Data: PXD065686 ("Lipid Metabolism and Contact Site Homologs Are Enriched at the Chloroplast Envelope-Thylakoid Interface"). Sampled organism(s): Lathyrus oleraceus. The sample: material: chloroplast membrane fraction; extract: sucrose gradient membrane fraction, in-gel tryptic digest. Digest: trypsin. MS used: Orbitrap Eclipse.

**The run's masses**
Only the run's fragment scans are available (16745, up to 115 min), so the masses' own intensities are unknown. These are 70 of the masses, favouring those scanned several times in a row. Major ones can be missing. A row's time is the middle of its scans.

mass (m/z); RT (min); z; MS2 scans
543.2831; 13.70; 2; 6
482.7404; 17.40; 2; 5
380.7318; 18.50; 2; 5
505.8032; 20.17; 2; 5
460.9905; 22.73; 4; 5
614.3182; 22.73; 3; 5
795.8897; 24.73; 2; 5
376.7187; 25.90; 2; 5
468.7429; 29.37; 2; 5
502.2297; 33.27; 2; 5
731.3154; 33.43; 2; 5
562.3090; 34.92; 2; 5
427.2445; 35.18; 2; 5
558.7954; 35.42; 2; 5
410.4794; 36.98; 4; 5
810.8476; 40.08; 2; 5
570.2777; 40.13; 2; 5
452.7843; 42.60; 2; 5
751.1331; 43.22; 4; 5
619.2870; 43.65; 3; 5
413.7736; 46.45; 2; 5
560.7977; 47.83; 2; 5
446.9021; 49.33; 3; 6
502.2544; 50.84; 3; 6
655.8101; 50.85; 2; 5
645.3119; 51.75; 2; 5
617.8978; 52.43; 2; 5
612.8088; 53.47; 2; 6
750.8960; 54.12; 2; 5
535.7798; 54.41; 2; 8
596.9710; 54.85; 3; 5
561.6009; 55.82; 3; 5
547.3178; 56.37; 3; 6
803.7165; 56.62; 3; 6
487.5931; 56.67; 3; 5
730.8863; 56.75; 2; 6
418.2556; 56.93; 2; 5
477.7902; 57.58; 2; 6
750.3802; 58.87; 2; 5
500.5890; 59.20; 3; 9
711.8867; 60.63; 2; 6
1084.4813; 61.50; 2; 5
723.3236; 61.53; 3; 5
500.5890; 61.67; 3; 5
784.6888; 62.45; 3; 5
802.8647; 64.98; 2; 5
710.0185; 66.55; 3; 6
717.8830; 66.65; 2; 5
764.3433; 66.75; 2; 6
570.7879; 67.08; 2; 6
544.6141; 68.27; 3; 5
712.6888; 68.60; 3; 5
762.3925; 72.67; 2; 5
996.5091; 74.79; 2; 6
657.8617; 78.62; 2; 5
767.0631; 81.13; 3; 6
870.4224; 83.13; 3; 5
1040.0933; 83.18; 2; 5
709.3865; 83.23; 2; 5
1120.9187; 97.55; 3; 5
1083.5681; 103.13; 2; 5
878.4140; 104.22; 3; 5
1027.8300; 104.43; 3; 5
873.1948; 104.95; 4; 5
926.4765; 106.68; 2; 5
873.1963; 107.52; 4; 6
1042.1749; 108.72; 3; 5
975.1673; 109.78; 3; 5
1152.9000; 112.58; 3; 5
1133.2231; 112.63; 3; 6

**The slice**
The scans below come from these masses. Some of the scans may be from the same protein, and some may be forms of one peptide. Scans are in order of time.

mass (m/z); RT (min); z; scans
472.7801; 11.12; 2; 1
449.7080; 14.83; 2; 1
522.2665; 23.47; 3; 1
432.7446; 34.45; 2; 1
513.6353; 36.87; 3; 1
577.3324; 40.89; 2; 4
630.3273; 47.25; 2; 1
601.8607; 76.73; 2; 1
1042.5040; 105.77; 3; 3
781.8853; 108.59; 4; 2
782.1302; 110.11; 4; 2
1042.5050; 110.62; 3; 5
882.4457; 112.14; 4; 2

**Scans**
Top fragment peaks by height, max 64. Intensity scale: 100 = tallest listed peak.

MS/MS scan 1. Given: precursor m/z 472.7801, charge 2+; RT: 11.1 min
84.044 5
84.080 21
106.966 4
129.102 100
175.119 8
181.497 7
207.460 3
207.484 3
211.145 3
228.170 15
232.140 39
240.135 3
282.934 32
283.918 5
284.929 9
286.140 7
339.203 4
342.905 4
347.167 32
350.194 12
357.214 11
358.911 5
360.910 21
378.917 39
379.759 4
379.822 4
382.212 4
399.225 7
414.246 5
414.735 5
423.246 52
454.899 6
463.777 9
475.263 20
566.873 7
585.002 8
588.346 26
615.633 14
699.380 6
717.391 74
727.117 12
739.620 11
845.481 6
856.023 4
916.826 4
What each peak is:
- y1, 175.119
- y2, 232.140
- y3, 347.167
- y4, 475.263
- y5, 588.346
- y6, 717.391
- y7, 845.481
- y7^2, 423.246
- b2, 228.170
- b3, 357.214
- y6-H2O, 699.380
- y6-H2O^2, 350.194
- y7-NH3^2, 414.735
- b2-NH3, 211.145
- b3-H2O, 339.203
- prec-H2O^2, 463.777
- imm E-H2O, 84.044
- imm K-NH3, 84.080
Proposed peptide: VKELKN[Deamidated]GR
Confidence: low
Other candidates: VKEIKN[Deamidated]GR (low)
Mass alone cannot separate the I and L versions.

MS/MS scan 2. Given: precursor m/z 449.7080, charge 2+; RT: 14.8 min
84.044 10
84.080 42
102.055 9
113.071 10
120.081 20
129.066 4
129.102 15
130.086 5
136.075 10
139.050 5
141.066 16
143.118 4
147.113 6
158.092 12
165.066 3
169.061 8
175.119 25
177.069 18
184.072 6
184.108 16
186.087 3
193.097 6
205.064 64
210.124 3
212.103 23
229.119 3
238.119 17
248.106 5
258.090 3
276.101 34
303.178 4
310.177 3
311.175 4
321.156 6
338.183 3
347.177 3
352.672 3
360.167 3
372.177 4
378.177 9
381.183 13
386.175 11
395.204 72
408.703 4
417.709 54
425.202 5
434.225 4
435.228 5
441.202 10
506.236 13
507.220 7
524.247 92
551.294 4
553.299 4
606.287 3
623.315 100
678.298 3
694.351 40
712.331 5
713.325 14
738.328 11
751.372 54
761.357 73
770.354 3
What each peak is:
- y1, 175.119
- y2, 338.183
- y3, 395.204
- y4, 524.247
- y5, 623.315
- y6, 694.351
- y7, 751.372
- b2, 205.064
- b3, 276.101
- y1-NH3, 158.092
- y2-NH3, 321.156
- y3-NH3, 378.177
- y4-H2O, 506.236
- y4-NH3, 507.220
- y5-NH3, 606.287
- b2-CH4SO, 141.066
- b3-CH4SO, 212.103
- b3-H2O, 258.090
- a2, 177.069
- a3, 248.106
- prec-CH4SO^2, 417.709
- int GA, 129.066
- int VE, 229.119
- imm E-H2O, 84.044
- imm E, 102.055
- imm Y, 136.075
Proposed peptide: M[Oxidation]GAVEGYR
Confidence: very high

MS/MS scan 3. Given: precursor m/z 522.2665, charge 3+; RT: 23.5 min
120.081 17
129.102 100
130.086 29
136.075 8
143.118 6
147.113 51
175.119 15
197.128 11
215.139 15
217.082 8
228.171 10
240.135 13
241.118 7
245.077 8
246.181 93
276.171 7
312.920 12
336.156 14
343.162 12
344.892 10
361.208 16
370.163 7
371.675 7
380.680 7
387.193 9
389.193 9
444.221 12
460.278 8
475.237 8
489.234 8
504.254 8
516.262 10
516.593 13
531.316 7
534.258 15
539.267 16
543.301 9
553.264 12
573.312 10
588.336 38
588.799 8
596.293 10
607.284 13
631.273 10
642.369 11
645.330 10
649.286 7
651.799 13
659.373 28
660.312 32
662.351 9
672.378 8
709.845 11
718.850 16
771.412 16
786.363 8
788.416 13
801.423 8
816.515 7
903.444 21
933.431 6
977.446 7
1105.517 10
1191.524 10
What each peak is:
- y1, 147.113
- y2, 246.181
- y3, 361.208
- y4, 460.278
- y5, 531.316
- y6, 588.336
- y7, 659.373
- y8, 788.416
- y9, 903.444
- y13^2, 718.850
- b3, 387.193
- b4, 534.258
- b5, 662.351
- b6^2, 389.193
- b8^2, 489.234
- b10, 1105.517
- b10^2, 553.264
- b12^2, 660.312
- b13^2, 709.845
- y1-H2O, 129.102
- y1-NH3, 130.086
- y2-H2O, 228.171
- b2-H2O, 240.135
- b2-NH3, 241.118
- b3-NH3, 370.163
- b5-NH3, 645.330
- b6-NH3^2, 380.680
- b12-NH3^2, 651.799
- prec-NH3^3, 516.593
- int DE-CO, 217.082
- int DE, 245.077
- int FK, 276.171
- int GAVD, 343.162
- imm F, 120.081
Proposed peptide: KEEFKDEAGAVDVK
Confidence: very high

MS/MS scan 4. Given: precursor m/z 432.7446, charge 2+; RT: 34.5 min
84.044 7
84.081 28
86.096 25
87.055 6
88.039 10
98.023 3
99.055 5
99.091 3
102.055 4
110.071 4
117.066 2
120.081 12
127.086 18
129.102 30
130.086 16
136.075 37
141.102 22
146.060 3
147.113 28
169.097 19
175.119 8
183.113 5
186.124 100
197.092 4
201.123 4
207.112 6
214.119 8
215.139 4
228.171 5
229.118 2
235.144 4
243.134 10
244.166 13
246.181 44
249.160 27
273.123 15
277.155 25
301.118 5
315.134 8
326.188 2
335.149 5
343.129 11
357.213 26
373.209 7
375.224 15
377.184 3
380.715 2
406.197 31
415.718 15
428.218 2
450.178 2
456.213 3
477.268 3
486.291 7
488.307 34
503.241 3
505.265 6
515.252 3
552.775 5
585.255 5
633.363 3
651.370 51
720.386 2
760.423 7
What each peak is:
- y1, 147.113
- y2, 246.181
- y3, 375.224
- y4, 488.307
- y5, 651.370
- y5^2, 326.188
- b2, 214.119
- b3, 377.184
- y1-H2O, 129.102
- y1-NH3, 130.086
- y2-H2O, 228.171
- y3-H2O, 357.213
- y5-H2O, 633.363
- b2-NH3, 197.092
- a1, 87.055
- a2, 186.124
- int EV-CO, 201.123
- int LE-CO, 215.139
- int EV, 229.118
- int LE, 243.134
- int YL-CO, 249.160
- int YL, 277.155
- int YLE, 406.197
- int VYLE, 505.265
- imm E-H2O, 84.044
- imm K-NH3, 84.081
- imm L/I, 86.096
- imm E, 102.055
- imm Y, 136.075
Proposed peptide: NVYLEVK
Confidence: very high

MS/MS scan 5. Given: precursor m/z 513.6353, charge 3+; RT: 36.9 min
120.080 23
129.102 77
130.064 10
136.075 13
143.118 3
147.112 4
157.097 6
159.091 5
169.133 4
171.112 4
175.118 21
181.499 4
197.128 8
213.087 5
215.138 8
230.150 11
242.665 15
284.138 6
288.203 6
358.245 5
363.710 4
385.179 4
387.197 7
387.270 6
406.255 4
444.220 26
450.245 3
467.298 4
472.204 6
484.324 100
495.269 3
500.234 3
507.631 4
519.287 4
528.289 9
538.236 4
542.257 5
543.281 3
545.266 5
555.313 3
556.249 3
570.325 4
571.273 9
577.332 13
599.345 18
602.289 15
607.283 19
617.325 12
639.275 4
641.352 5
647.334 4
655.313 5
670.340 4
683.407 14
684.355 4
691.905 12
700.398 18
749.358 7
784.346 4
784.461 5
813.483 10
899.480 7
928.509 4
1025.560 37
What each peak is:
- y1, 175.118
- y2, 288.203
- y3, 387.270
- y4, 484.324
- y4^2, 242.665
- y5, 599.345
- y6, 700.398
- y7, 813.483
- y8, 928.509
- y9, 1025.560
- y10^2, 577.332
- y12^2, 691.905
- b2, 157.097
- b7^2, 363.710
- b10^2, 528.289
- y4-NH3, 467.298
- b10-H2O^2, 519.287
- a2, 129.102
- a3, 230.150
- prec-H2O^3, 507.631
- int PV-CO, 169.133
- int PV, 197.128
- int PD, 213.087
- int LT, 215.138
- int TKK, 358.245
Proposed peptide: GVTKKPDLTDPVLR
Confidence: very high

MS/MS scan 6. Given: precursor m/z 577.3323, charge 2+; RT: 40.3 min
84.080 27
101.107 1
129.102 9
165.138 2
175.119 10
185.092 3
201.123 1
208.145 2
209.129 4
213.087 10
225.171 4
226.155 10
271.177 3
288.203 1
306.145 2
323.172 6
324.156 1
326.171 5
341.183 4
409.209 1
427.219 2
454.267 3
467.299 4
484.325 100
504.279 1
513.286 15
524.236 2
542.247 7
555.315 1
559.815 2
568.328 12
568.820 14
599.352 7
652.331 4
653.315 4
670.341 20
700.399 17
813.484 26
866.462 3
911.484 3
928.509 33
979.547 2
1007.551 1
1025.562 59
Against scan 5, the neutral mass is about 385.23 Da lighter. Shared peaks include that scan's y1, y2, y4, y5, y6, y7, y8 and y9.
What each peak is:
- y1, 175.119
- y2, 288.203
- y4, 484.325
- y5, 599.352
- y6, 700.399
- y7, 813.484
- y8, 928.509
- y9, 1025.562
- y9^2, 513.286
- b2, 226.155
- b3, 341.183
- b4, 454.267
- b5, 555.315
- b6, 670.341
- b8, 866.462
- b9, 979.547
- y2-NH3, 271.177
- y4-NH3, 467.299
- y8-NH3, 911.484
- y9-H2O, 1007.551
- y9-H2O^2, 504.279
- b2-H2O, 208.145
- b2-NH3, 209.129
- b3-H2O, 323.172
- b3-NH3, 324.156
- b6-H2O, 652.331
- b6-NH3, 653.315
- a1, 101.107
- prec-H2O^2, 568.328
- prec-NH3^2, 568.820
- int PD-CO, 185.092
- int PD, 213.087
- int PDL, 326.171
- int PDLT, 427.219
- int PDLTD, 542.247
- imm K-NH3, 84.080
Proposed peptide: KPDLTDPVLR
Confidence: very high

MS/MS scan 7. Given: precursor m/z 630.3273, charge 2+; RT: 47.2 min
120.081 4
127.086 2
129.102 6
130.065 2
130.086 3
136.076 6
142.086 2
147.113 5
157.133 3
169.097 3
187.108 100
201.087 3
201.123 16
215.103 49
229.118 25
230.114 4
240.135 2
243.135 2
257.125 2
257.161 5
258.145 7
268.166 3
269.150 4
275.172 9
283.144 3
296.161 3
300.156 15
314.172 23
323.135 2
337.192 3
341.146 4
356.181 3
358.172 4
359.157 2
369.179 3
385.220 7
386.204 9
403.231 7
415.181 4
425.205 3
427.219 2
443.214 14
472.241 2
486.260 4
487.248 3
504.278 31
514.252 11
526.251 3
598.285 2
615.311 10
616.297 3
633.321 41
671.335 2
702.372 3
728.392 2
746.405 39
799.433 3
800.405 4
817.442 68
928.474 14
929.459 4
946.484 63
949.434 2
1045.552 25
What each peak is:
- y1, 147.113
- y2, 275.172
- y3, 403.231
- y4, 504.278
- y5, 633.321
- y6, 746.405
- y7, 817.442
- y8, 946.484
- y9, 1045.552
- b2, 215.103
- b3, 314.172
- b4, 443.214
- b5, 514.252
- y1-H2O, 129.102
- y1-NH3, 130.086
- y2-H2O, 257.161
- y2-NH3, 258.145
- y3-H2O, 385.220
- y3-NH3, 386.204
- y4-NH3, 487.248
- y5-H2O, 615.311
- y5-NH3, 616.297
- y6-H2O, 728.392
- y7-H2O, 799.433
- y8-H2O, 928.474
- y8-NH3, 929.459
- b3-H2O, 296.161
- b4-H2O, 425.205
- a2, 187.108
- a5, 486.260
- int EA, 201.087
- int VE-CO, 201.123
- int VE, 229.118
- int TQ, 230.114
- int IE, 243.135
- int QQ, 257.125
- int VEA, 300.156
- int ETQ-H2O, 341.146
- int TQQ, 358.172
- int ETQ, 359.157
- int IETQ, 472.241
Proposed peptide: DVVEAIETQQK
Confidence: very high

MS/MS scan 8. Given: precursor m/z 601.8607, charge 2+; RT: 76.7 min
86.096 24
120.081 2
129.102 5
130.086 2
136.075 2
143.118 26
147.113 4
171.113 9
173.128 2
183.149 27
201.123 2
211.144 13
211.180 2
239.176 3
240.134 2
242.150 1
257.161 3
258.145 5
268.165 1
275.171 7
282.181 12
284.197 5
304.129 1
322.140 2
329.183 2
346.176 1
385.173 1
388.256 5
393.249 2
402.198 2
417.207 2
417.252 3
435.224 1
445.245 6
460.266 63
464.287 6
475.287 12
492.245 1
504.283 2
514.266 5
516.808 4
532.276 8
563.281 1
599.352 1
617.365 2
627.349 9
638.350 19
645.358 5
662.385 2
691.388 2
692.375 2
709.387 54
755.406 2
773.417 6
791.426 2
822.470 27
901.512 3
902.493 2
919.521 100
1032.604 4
What each peak is:
- y1, 147.113
- y2, 275.171
- y3, 388.256
- y4, 475.287
- y5, 638.350
- y6, 709.387
- y7, 822.470
- y8, 919.521
- y8^2, 460.266
- y9, 1032.604
- y9^2, 516.808
- b2, 171.113
- b3, 284.197
- y1-H2O, 129.102
- y1-NH3, 130.086
- y2-H2O, 257.161
- y2-NH3, 258.145
- y8-H2O, 901.512
- y8-NH3, 902.493
- a2, 143.118
- int SI-CO, 173.128
- int IP-CO, 183.149
- int SI, 201.123
- int IP, 211.144
- int IQ, 242.150
- int PLA, 282.181
- int AYS-H2O, 304.129
- int AYS, 322.140
- int SIQ, 329.183
- int LAYS, 435.224
- int PLAY, 445.245
- int YSIQ, 492.245
- int PLAYS, 532.276
- int PLAYSI, 645.358
- imm L/I, 86.096
- imm Y, 136.075
Proposed peptide: GIIPLAYSIQK
Confidence: very high

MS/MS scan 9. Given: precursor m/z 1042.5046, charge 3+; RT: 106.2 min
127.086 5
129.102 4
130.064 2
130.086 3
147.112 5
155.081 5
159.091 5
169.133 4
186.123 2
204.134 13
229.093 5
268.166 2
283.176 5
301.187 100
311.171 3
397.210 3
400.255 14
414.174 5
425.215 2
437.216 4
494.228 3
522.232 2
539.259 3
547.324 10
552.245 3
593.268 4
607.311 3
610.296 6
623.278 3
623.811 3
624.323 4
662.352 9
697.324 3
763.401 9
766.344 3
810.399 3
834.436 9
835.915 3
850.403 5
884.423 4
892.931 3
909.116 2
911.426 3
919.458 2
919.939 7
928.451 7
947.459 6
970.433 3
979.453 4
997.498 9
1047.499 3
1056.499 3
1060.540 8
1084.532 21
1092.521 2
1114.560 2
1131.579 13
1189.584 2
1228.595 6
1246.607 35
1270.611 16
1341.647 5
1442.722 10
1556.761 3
What each peak is:
- y1, 147.112
- y2, 204.134
- y3, 301.187
- y4, 400.255
- y5, 547.324
- y6, 662.352
- y7, 763.401
- y8, 834.436
- y9, 997.498
- y10, 1084.532
- y11, 1270.611
- y12, 1341.647
- b2, 155.081
- b3, 268.166
- b4, 397.210
- b8, 810.399
- b9, 947.459
- b10, 1060.540
- b11, 1131.579
- b12, 1246.607
- b12^2, 623.811
- b14, 1442.722
- b15, 1556.761
- b16^2, 835.915
- b17^2, 892.931
- b18^2, 928.451
- y1-H2O, 129.102
- y1-NH3, 130.086
- y2-H2O, 186.123
- y3-H2O, 283.176
- b5-NH3, 494.228
- b6-NH3, 607.311
- b11-NH3, 1114.560
- b12-H2O, 1228.595
- b17-NH3^2, 884.423
- b18-NH3^2, 919.939
- b20-NH3^2, 1056.499
- a2, 127.086
- a9, 919.458
- int NN, 229.093
- int PVN, 311.171
- int NNNA, 414.174
- int PVNN, 425.215
- int LADH, 437.216
- int PVNNN, 539.259
- int PVNNNA, 610.296
- imm W, 159.091
Proposed peptide: GPLENLADHLADPVNNNAWSYATN[Deamidated]FVPGK
Confidence: very high

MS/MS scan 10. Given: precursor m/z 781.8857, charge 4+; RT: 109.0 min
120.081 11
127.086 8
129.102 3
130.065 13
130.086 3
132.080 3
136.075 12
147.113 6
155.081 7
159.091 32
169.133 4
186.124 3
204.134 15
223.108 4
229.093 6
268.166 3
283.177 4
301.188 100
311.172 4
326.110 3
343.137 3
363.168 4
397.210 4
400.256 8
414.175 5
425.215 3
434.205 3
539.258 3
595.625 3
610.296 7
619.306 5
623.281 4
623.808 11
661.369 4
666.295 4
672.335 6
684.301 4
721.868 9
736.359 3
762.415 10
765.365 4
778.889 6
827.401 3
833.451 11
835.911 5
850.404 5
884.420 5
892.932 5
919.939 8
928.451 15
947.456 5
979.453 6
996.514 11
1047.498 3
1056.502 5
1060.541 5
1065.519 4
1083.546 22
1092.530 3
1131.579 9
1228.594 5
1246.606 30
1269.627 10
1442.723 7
Relative to scan 9, this peptide measures about 0.98 Da lighter. Shared peaks include scan 9's b14, b16^2, b17^2, b18^2, y1, y2, y3 and y4. Moved by the same mass: scan 9's y6 to 661.369, y7 to 762.415, y8 to 833.451, y9 to 996.514, y10 to 1083.546.
What each peak is:
- y1, 147.113
- y2, 204.134
- y3, 301.188
- y4, 400.256
- y6, 661.369
- y7, 762.415
- y8, 833.451
- y9, 996.514
- y10, 1083.546
- y11, 1269.627
- b2, 155.081
- b3, 268.166
- b4, 397.210
- b9, 947.456
- b10, 1060.541
- b11, 1131.579
- b12, 1246.606
- b12^2, 623.808
- b13^2, 672.335
- b14, 1442.723
- b14^2, 721.868
- b15^2, 778.889
- b16^2, 835.911
- b17^2, 892.932
- b18^2, 928.451
- y1-H2O, 129.102
- y1-NH3, 130.086
- y2-H2O, 186.124
- y3-H2O, 283.177
- b12-H2O, 1228.594
- b16-NH3^2, 827.401
- b17-NH3^2, 884.420
- b18-NH3^2, 919.939
- b20-NH3^2, 1056.502
- a2, 127.086
- int NN, 229.093
- int PVN, 311.172
- int NNN, 343.137
- int TNF, 363.168
- int NNNA, 414.175
- int PVNN, 425.215
- int ATNF, 434.205
- int PVNNN, 539.258
- int PVNNNA, 610.296
- imm F, 120.081
- imm Y, 136.075
- imm W, 159.091
Proposed peptide: GPLENLADHLADPVNNNAWSYATNFVPGK
Confidence: very high

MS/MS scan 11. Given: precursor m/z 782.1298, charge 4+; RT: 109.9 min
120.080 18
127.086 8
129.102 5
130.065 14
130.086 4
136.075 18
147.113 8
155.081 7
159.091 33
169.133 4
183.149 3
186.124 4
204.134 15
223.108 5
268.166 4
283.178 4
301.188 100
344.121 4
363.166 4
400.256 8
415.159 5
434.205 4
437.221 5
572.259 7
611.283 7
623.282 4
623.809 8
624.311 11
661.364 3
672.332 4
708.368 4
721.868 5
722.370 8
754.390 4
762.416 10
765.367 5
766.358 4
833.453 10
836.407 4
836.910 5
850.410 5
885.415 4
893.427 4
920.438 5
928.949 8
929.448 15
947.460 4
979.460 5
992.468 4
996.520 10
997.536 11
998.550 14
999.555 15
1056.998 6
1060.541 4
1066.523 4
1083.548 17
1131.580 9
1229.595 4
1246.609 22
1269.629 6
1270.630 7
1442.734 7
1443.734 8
The same neutral mass as scan 9, in a different charge state, but 4 min later. A modification may sit on another residue here, which would move the fragments between the two sites. The peaks in common include that scan's b11, b12, b12^2, b14, y1, y2, y3 and y4.
What each peak is:
- y1, 147.113
- y2, 204.134
- y3, 301.188
- y4, 400.256
- y6, 661.364
- y7, 762.416
- y8, 833.453
- y9, 996.520
- y10, 1083.548
- y11, 1269.629
- b2, 155.081
- b3, 268.166
- b9, 947.460
- b10, 1060.541
- b11, 1131.580
- b12, 1246.609
- b12^2, 623.809
- b13^2, 672.332
- b14, 1442.734
- b14^2, 721.868
- b16^2, 836.407
- b17^2, 893.427
- b18^2, 928.949
- y1-H2O, 129.102
- y1-NH3, 130.086
- y2-H2O, 186.124
- y3-H2O, 283.178
- y10-NH3, 1066.523
- b9-H2O, 929.448
- b12-NH3, 1229.595
- b18-NH3^2, 920.438
- b20-NH3^2, 1056.998
- a2, 127.086
- int NN[Deamidated]N, 344.121
- int TNF, 363.166
- int NN[Deamidated]NA, 415.159
- int ATNF, 434.205
- int PVNN[Deamidated]NA, 611.283
- imm F, 120.080
- imm Y, 136.075
- imm W, 159.091
- b12^2+i, 624.311
- b14^2+i, 722.370
- b16^2+i, 836.910
- y11+i, 1270.630
- b14+i, 1443.734
Proposed peptide: GPLENLADHLADPVNN[Deamidated]NAWSYATNFVPGK
Confidence: low
Other candidates: GPLENLADHLADPVN[Deamidated]NNAWSYATNFVPGK (very low); GPLENLADHLADPVNNN[Deamidated]AWSYATNFVPGK (very low)
The fragments leave the site open.

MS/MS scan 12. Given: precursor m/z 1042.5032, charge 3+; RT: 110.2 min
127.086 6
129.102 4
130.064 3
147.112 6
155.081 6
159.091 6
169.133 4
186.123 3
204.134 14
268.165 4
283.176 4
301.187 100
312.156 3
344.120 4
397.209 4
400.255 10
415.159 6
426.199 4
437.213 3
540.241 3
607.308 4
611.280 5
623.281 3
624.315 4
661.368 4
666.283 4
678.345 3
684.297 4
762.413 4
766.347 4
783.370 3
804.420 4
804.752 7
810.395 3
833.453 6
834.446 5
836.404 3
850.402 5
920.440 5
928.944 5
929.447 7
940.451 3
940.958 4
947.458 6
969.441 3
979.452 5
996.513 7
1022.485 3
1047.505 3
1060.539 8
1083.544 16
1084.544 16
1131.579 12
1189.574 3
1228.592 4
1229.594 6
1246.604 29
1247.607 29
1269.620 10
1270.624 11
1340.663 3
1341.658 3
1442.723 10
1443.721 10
Same precursor as scan 9, but 4 min later. A modification may sit on another residue here, which would move the fragments between the two sites. Shared peaks include that scan's b10, b11, b12, b14, y1, y2, y3 and y4.
What each peak is:
- y1, 147.112
- y2, 204.134
- y3, 301.187
- y4, 400.255
- y6, 661.368
- y7, 762.413
- y8, 833.453
- y9, 996.513
- y10, 1083.544
- y11, 1269.620
- y12, 1340.663
- y17^2, 940.451
- b2, 155.081
- b3, 268.165
- b4, 397.209
- b8, 810.395
- b9, 947.458
- b10, 1060.539
- b11, 1131.579
- b12, 1246.604
- b14, 1442.723
- b16^2, 836.404
- b18^2, 928.944
- y1-H2O, 129.102
- y2-H2O, 186.123
- y3-H2O, 283.176
- b6-NH3, 607.308
- b7-NH3, 678.345
- b9-H2O, 929.447
- b12-H2O, 1228.592
- a2, 127.086
- int DPV, 312.156
- int NN[Deamidated]N, 344.120
- int NN[Deamidated]NA, 415.159
- int DPVN, 426.199
- int LADH, 437.213
- int PVNN[Deamidated]N, 540.241
- int PVNN[Deamidated]NA, 611.280
- imm W, 159.091
- y17^2+i, 940.958
- y10+i, 1084.544
- b12-H2O+i, 1229.594
- b12+i, 1247.607
- y11+i, 1270.624
- y12+i, 1341.658
- b14+i, 1443.721
Proposed peptide: GPLENLADHLADPVNN[Deamidated]NAWSYATNFVPGK
Confidence: low
Other candidates: GPLENLADHLADPVN[Deamidated]NNAWSYATNFVPGK (very low); GPLENLADHLADPVNNN[Deamidated]AWSYATNFVPGK (very low)
The fragments leave the site open.

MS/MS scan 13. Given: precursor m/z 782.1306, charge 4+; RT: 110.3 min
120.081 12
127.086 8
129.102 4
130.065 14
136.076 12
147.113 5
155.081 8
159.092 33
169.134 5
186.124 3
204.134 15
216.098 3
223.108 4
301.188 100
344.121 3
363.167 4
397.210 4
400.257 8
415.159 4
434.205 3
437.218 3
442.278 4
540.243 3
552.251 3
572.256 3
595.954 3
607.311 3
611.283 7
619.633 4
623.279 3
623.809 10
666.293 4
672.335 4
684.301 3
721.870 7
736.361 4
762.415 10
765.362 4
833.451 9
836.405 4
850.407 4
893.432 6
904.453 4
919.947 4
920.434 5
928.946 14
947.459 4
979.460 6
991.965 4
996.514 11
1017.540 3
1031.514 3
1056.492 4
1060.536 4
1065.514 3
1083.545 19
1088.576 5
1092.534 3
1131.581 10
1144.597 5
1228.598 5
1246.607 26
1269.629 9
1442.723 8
Same neutral mass as scan 9, at another charge, but 4 min later. A modification may sit on another residue here, which would move the fragments between the two sites. Shared peaks include that scan's b11, b12, b12^2, b14, y1, y2, y3 and y4.
What each peak is:
- y1, 147.113
- y2, 204.134
- y3, 301.188
- y4, 400.257
- y7, 762.415
- y8, 833.451
- y9, 996.514
- y10, 1083.545
- y11, 1269.629
- b2, 155.081
- b4, 397.210
- b9, 947.459
- b10, 1060.536
- b11, 1131.581
- b12, 1246.607
- b12^2, 623.809
- b13^2, 672.335
- b14, 1442.723
- b14^2, 721.870
- b16^2, 836.405
- b17^2, 893.432
- b18^2, 928.946
- y1-H2O, 129.102
- y2-H2O, 186.124
- b6-NH3, 607.311
- b12-H2O, 1228.598
- b18-H2O^2, 919.947
- b18-NH3^2, 920.434
- b20-H2O^2, 1056.492
- a2, 127.086
- int TN, 216.098
- int NN[Deamidated]N, 344.121
- int TNF, 363.167
- int NN[Deamidated]NA, 415.159
- int ATNF, 434.205
- int LADH, 437.218
- int PVNN[Deamidated]N, 540.243
- int PVNN[Deamidated]NA, 611.283
- imm F, 120.081
- imm Y, 136.076
- imm W, 159.092
Proposed peptide: GPLENLADHLADPVNN[Deamidated]NAWSYATNFVPGK
Confidence: low
Other candidates: GPLENLADHLADPVN[Deamidated]NNAWSYATNFVPGK (low); GPLENLADHLADPVNNN[Deamidated]AWSYATNFVPGK (very low)
The fragments leave the site open.

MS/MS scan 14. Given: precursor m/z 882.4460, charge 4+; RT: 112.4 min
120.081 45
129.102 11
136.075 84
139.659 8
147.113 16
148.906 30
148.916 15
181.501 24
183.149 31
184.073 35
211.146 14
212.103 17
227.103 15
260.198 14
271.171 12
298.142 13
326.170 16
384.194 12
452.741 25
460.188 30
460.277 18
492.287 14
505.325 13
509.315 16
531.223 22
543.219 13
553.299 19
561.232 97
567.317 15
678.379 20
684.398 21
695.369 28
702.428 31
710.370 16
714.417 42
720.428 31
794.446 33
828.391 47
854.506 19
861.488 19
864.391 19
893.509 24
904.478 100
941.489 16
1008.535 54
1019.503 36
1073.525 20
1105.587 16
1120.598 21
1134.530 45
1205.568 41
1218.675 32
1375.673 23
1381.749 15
What each peak is:
- y1, 147.113
- y2, 260.198
- y4, 460.277
- y6, 678.379
- y8, 904.478
- y8^2, 452.741
- y9, 1019.503
- y10, 1134.530
- y11, 1205.568
- y13, 1375.673
- y21^2, 1073.525
- b6, 509.315
- b8, 695.369
- b9, 794.446
- b10, 893.509
- b11, 1008.535
- b12, 1105.587
- b13, 1218.675
- b14, 1381.749
- y1-H2O, 129.102
- int PL-CO, 183.149
- int PL, 211.146
- int GGP, 212.103
- int PE, 227.103
- int PEA, 298.142
- int DPL, 326.170
- int PGGSFD, 561.232
- int PLGLAD, 567.317
- imm F, 120.081
- imm Y, 136.075
Proposed peptide: IAGGPLGEVVDPLYPGGSFDPLGLADDPEAFAELK
Confidence: very high

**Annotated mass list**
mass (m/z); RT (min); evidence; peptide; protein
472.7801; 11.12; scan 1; VKELKN[Deamidated]GR (I or L uncertain); AB80 (or a close relative)
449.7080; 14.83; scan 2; M[Oxidation]GAVEGYR; AB80 (or a close relative)
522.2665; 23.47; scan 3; KEEFKDEAGAVDVK; ATP synthase 24 kDa subunit, mitochondrial (A0A9D4VI41)
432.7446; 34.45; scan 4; NVYLEVK; ATP synthase 24 kDa subunit, mitochondrial (A0A9D4VI41)
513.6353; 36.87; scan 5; GVTKKPDLTDPVLR; petD
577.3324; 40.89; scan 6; KPDLTDPVLR; petD
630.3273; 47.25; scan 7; DVVEAIETQQK; ATP synthase 24 kDa subunit, mitochondrial (A0A9D4VI41)
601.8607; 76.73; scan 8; GIIPLAYSIQK; 40S ribosomal protein S6 (A0A9D4ZS65)
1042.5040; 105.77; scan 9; GPLENLADHLADPVNNNAWSYATN[Deamidated]FVPGK; AB80 (or a close relative)
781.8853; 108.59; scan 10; GPLENLADHLADPVNNNAWSYATNFVPGK; AB80 (or a close relative)
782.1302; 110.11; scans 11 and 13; GPLENLADHLADPVNN[Deamidated]NAWSYATNFVPGK (site uncertain); AB80 (or a close relative)
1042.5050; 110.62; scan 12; GPLENLADHLADPVNN[Deamidated]NAWSYATNFVPGK (site uncertain); AB80 (or a close relative)
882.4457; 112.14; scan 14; IAGGPLGEVVDPLYPGGSFDPLGLADDPEAFAELK; AB80 (or a close relative)

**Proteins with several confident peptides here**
- Scans 1, 2, 9, 10, 11, 12, 13 and 14: 4 peptides of Chlorophyll a-b binding protein AB80, chloroplastic (AB80, P07371). These scans cover residues 172-222 and 241-269 of its 269 residues. Each could also come from a close relative.
- Scans 3, 4 and 7: 3 peptides of ATP synthase 24 kDa subunit, mitochondrial (KIW84_071369, A0A9D4VI41). These scans cover residues 136-142 and 296-320 of its 328 residues.
- Scans 5 and 6: 2 peptides of Cytochrome b6-f complex subunit 4 (petD, P06527). These scans cover residues 2-15 of its 160 residues.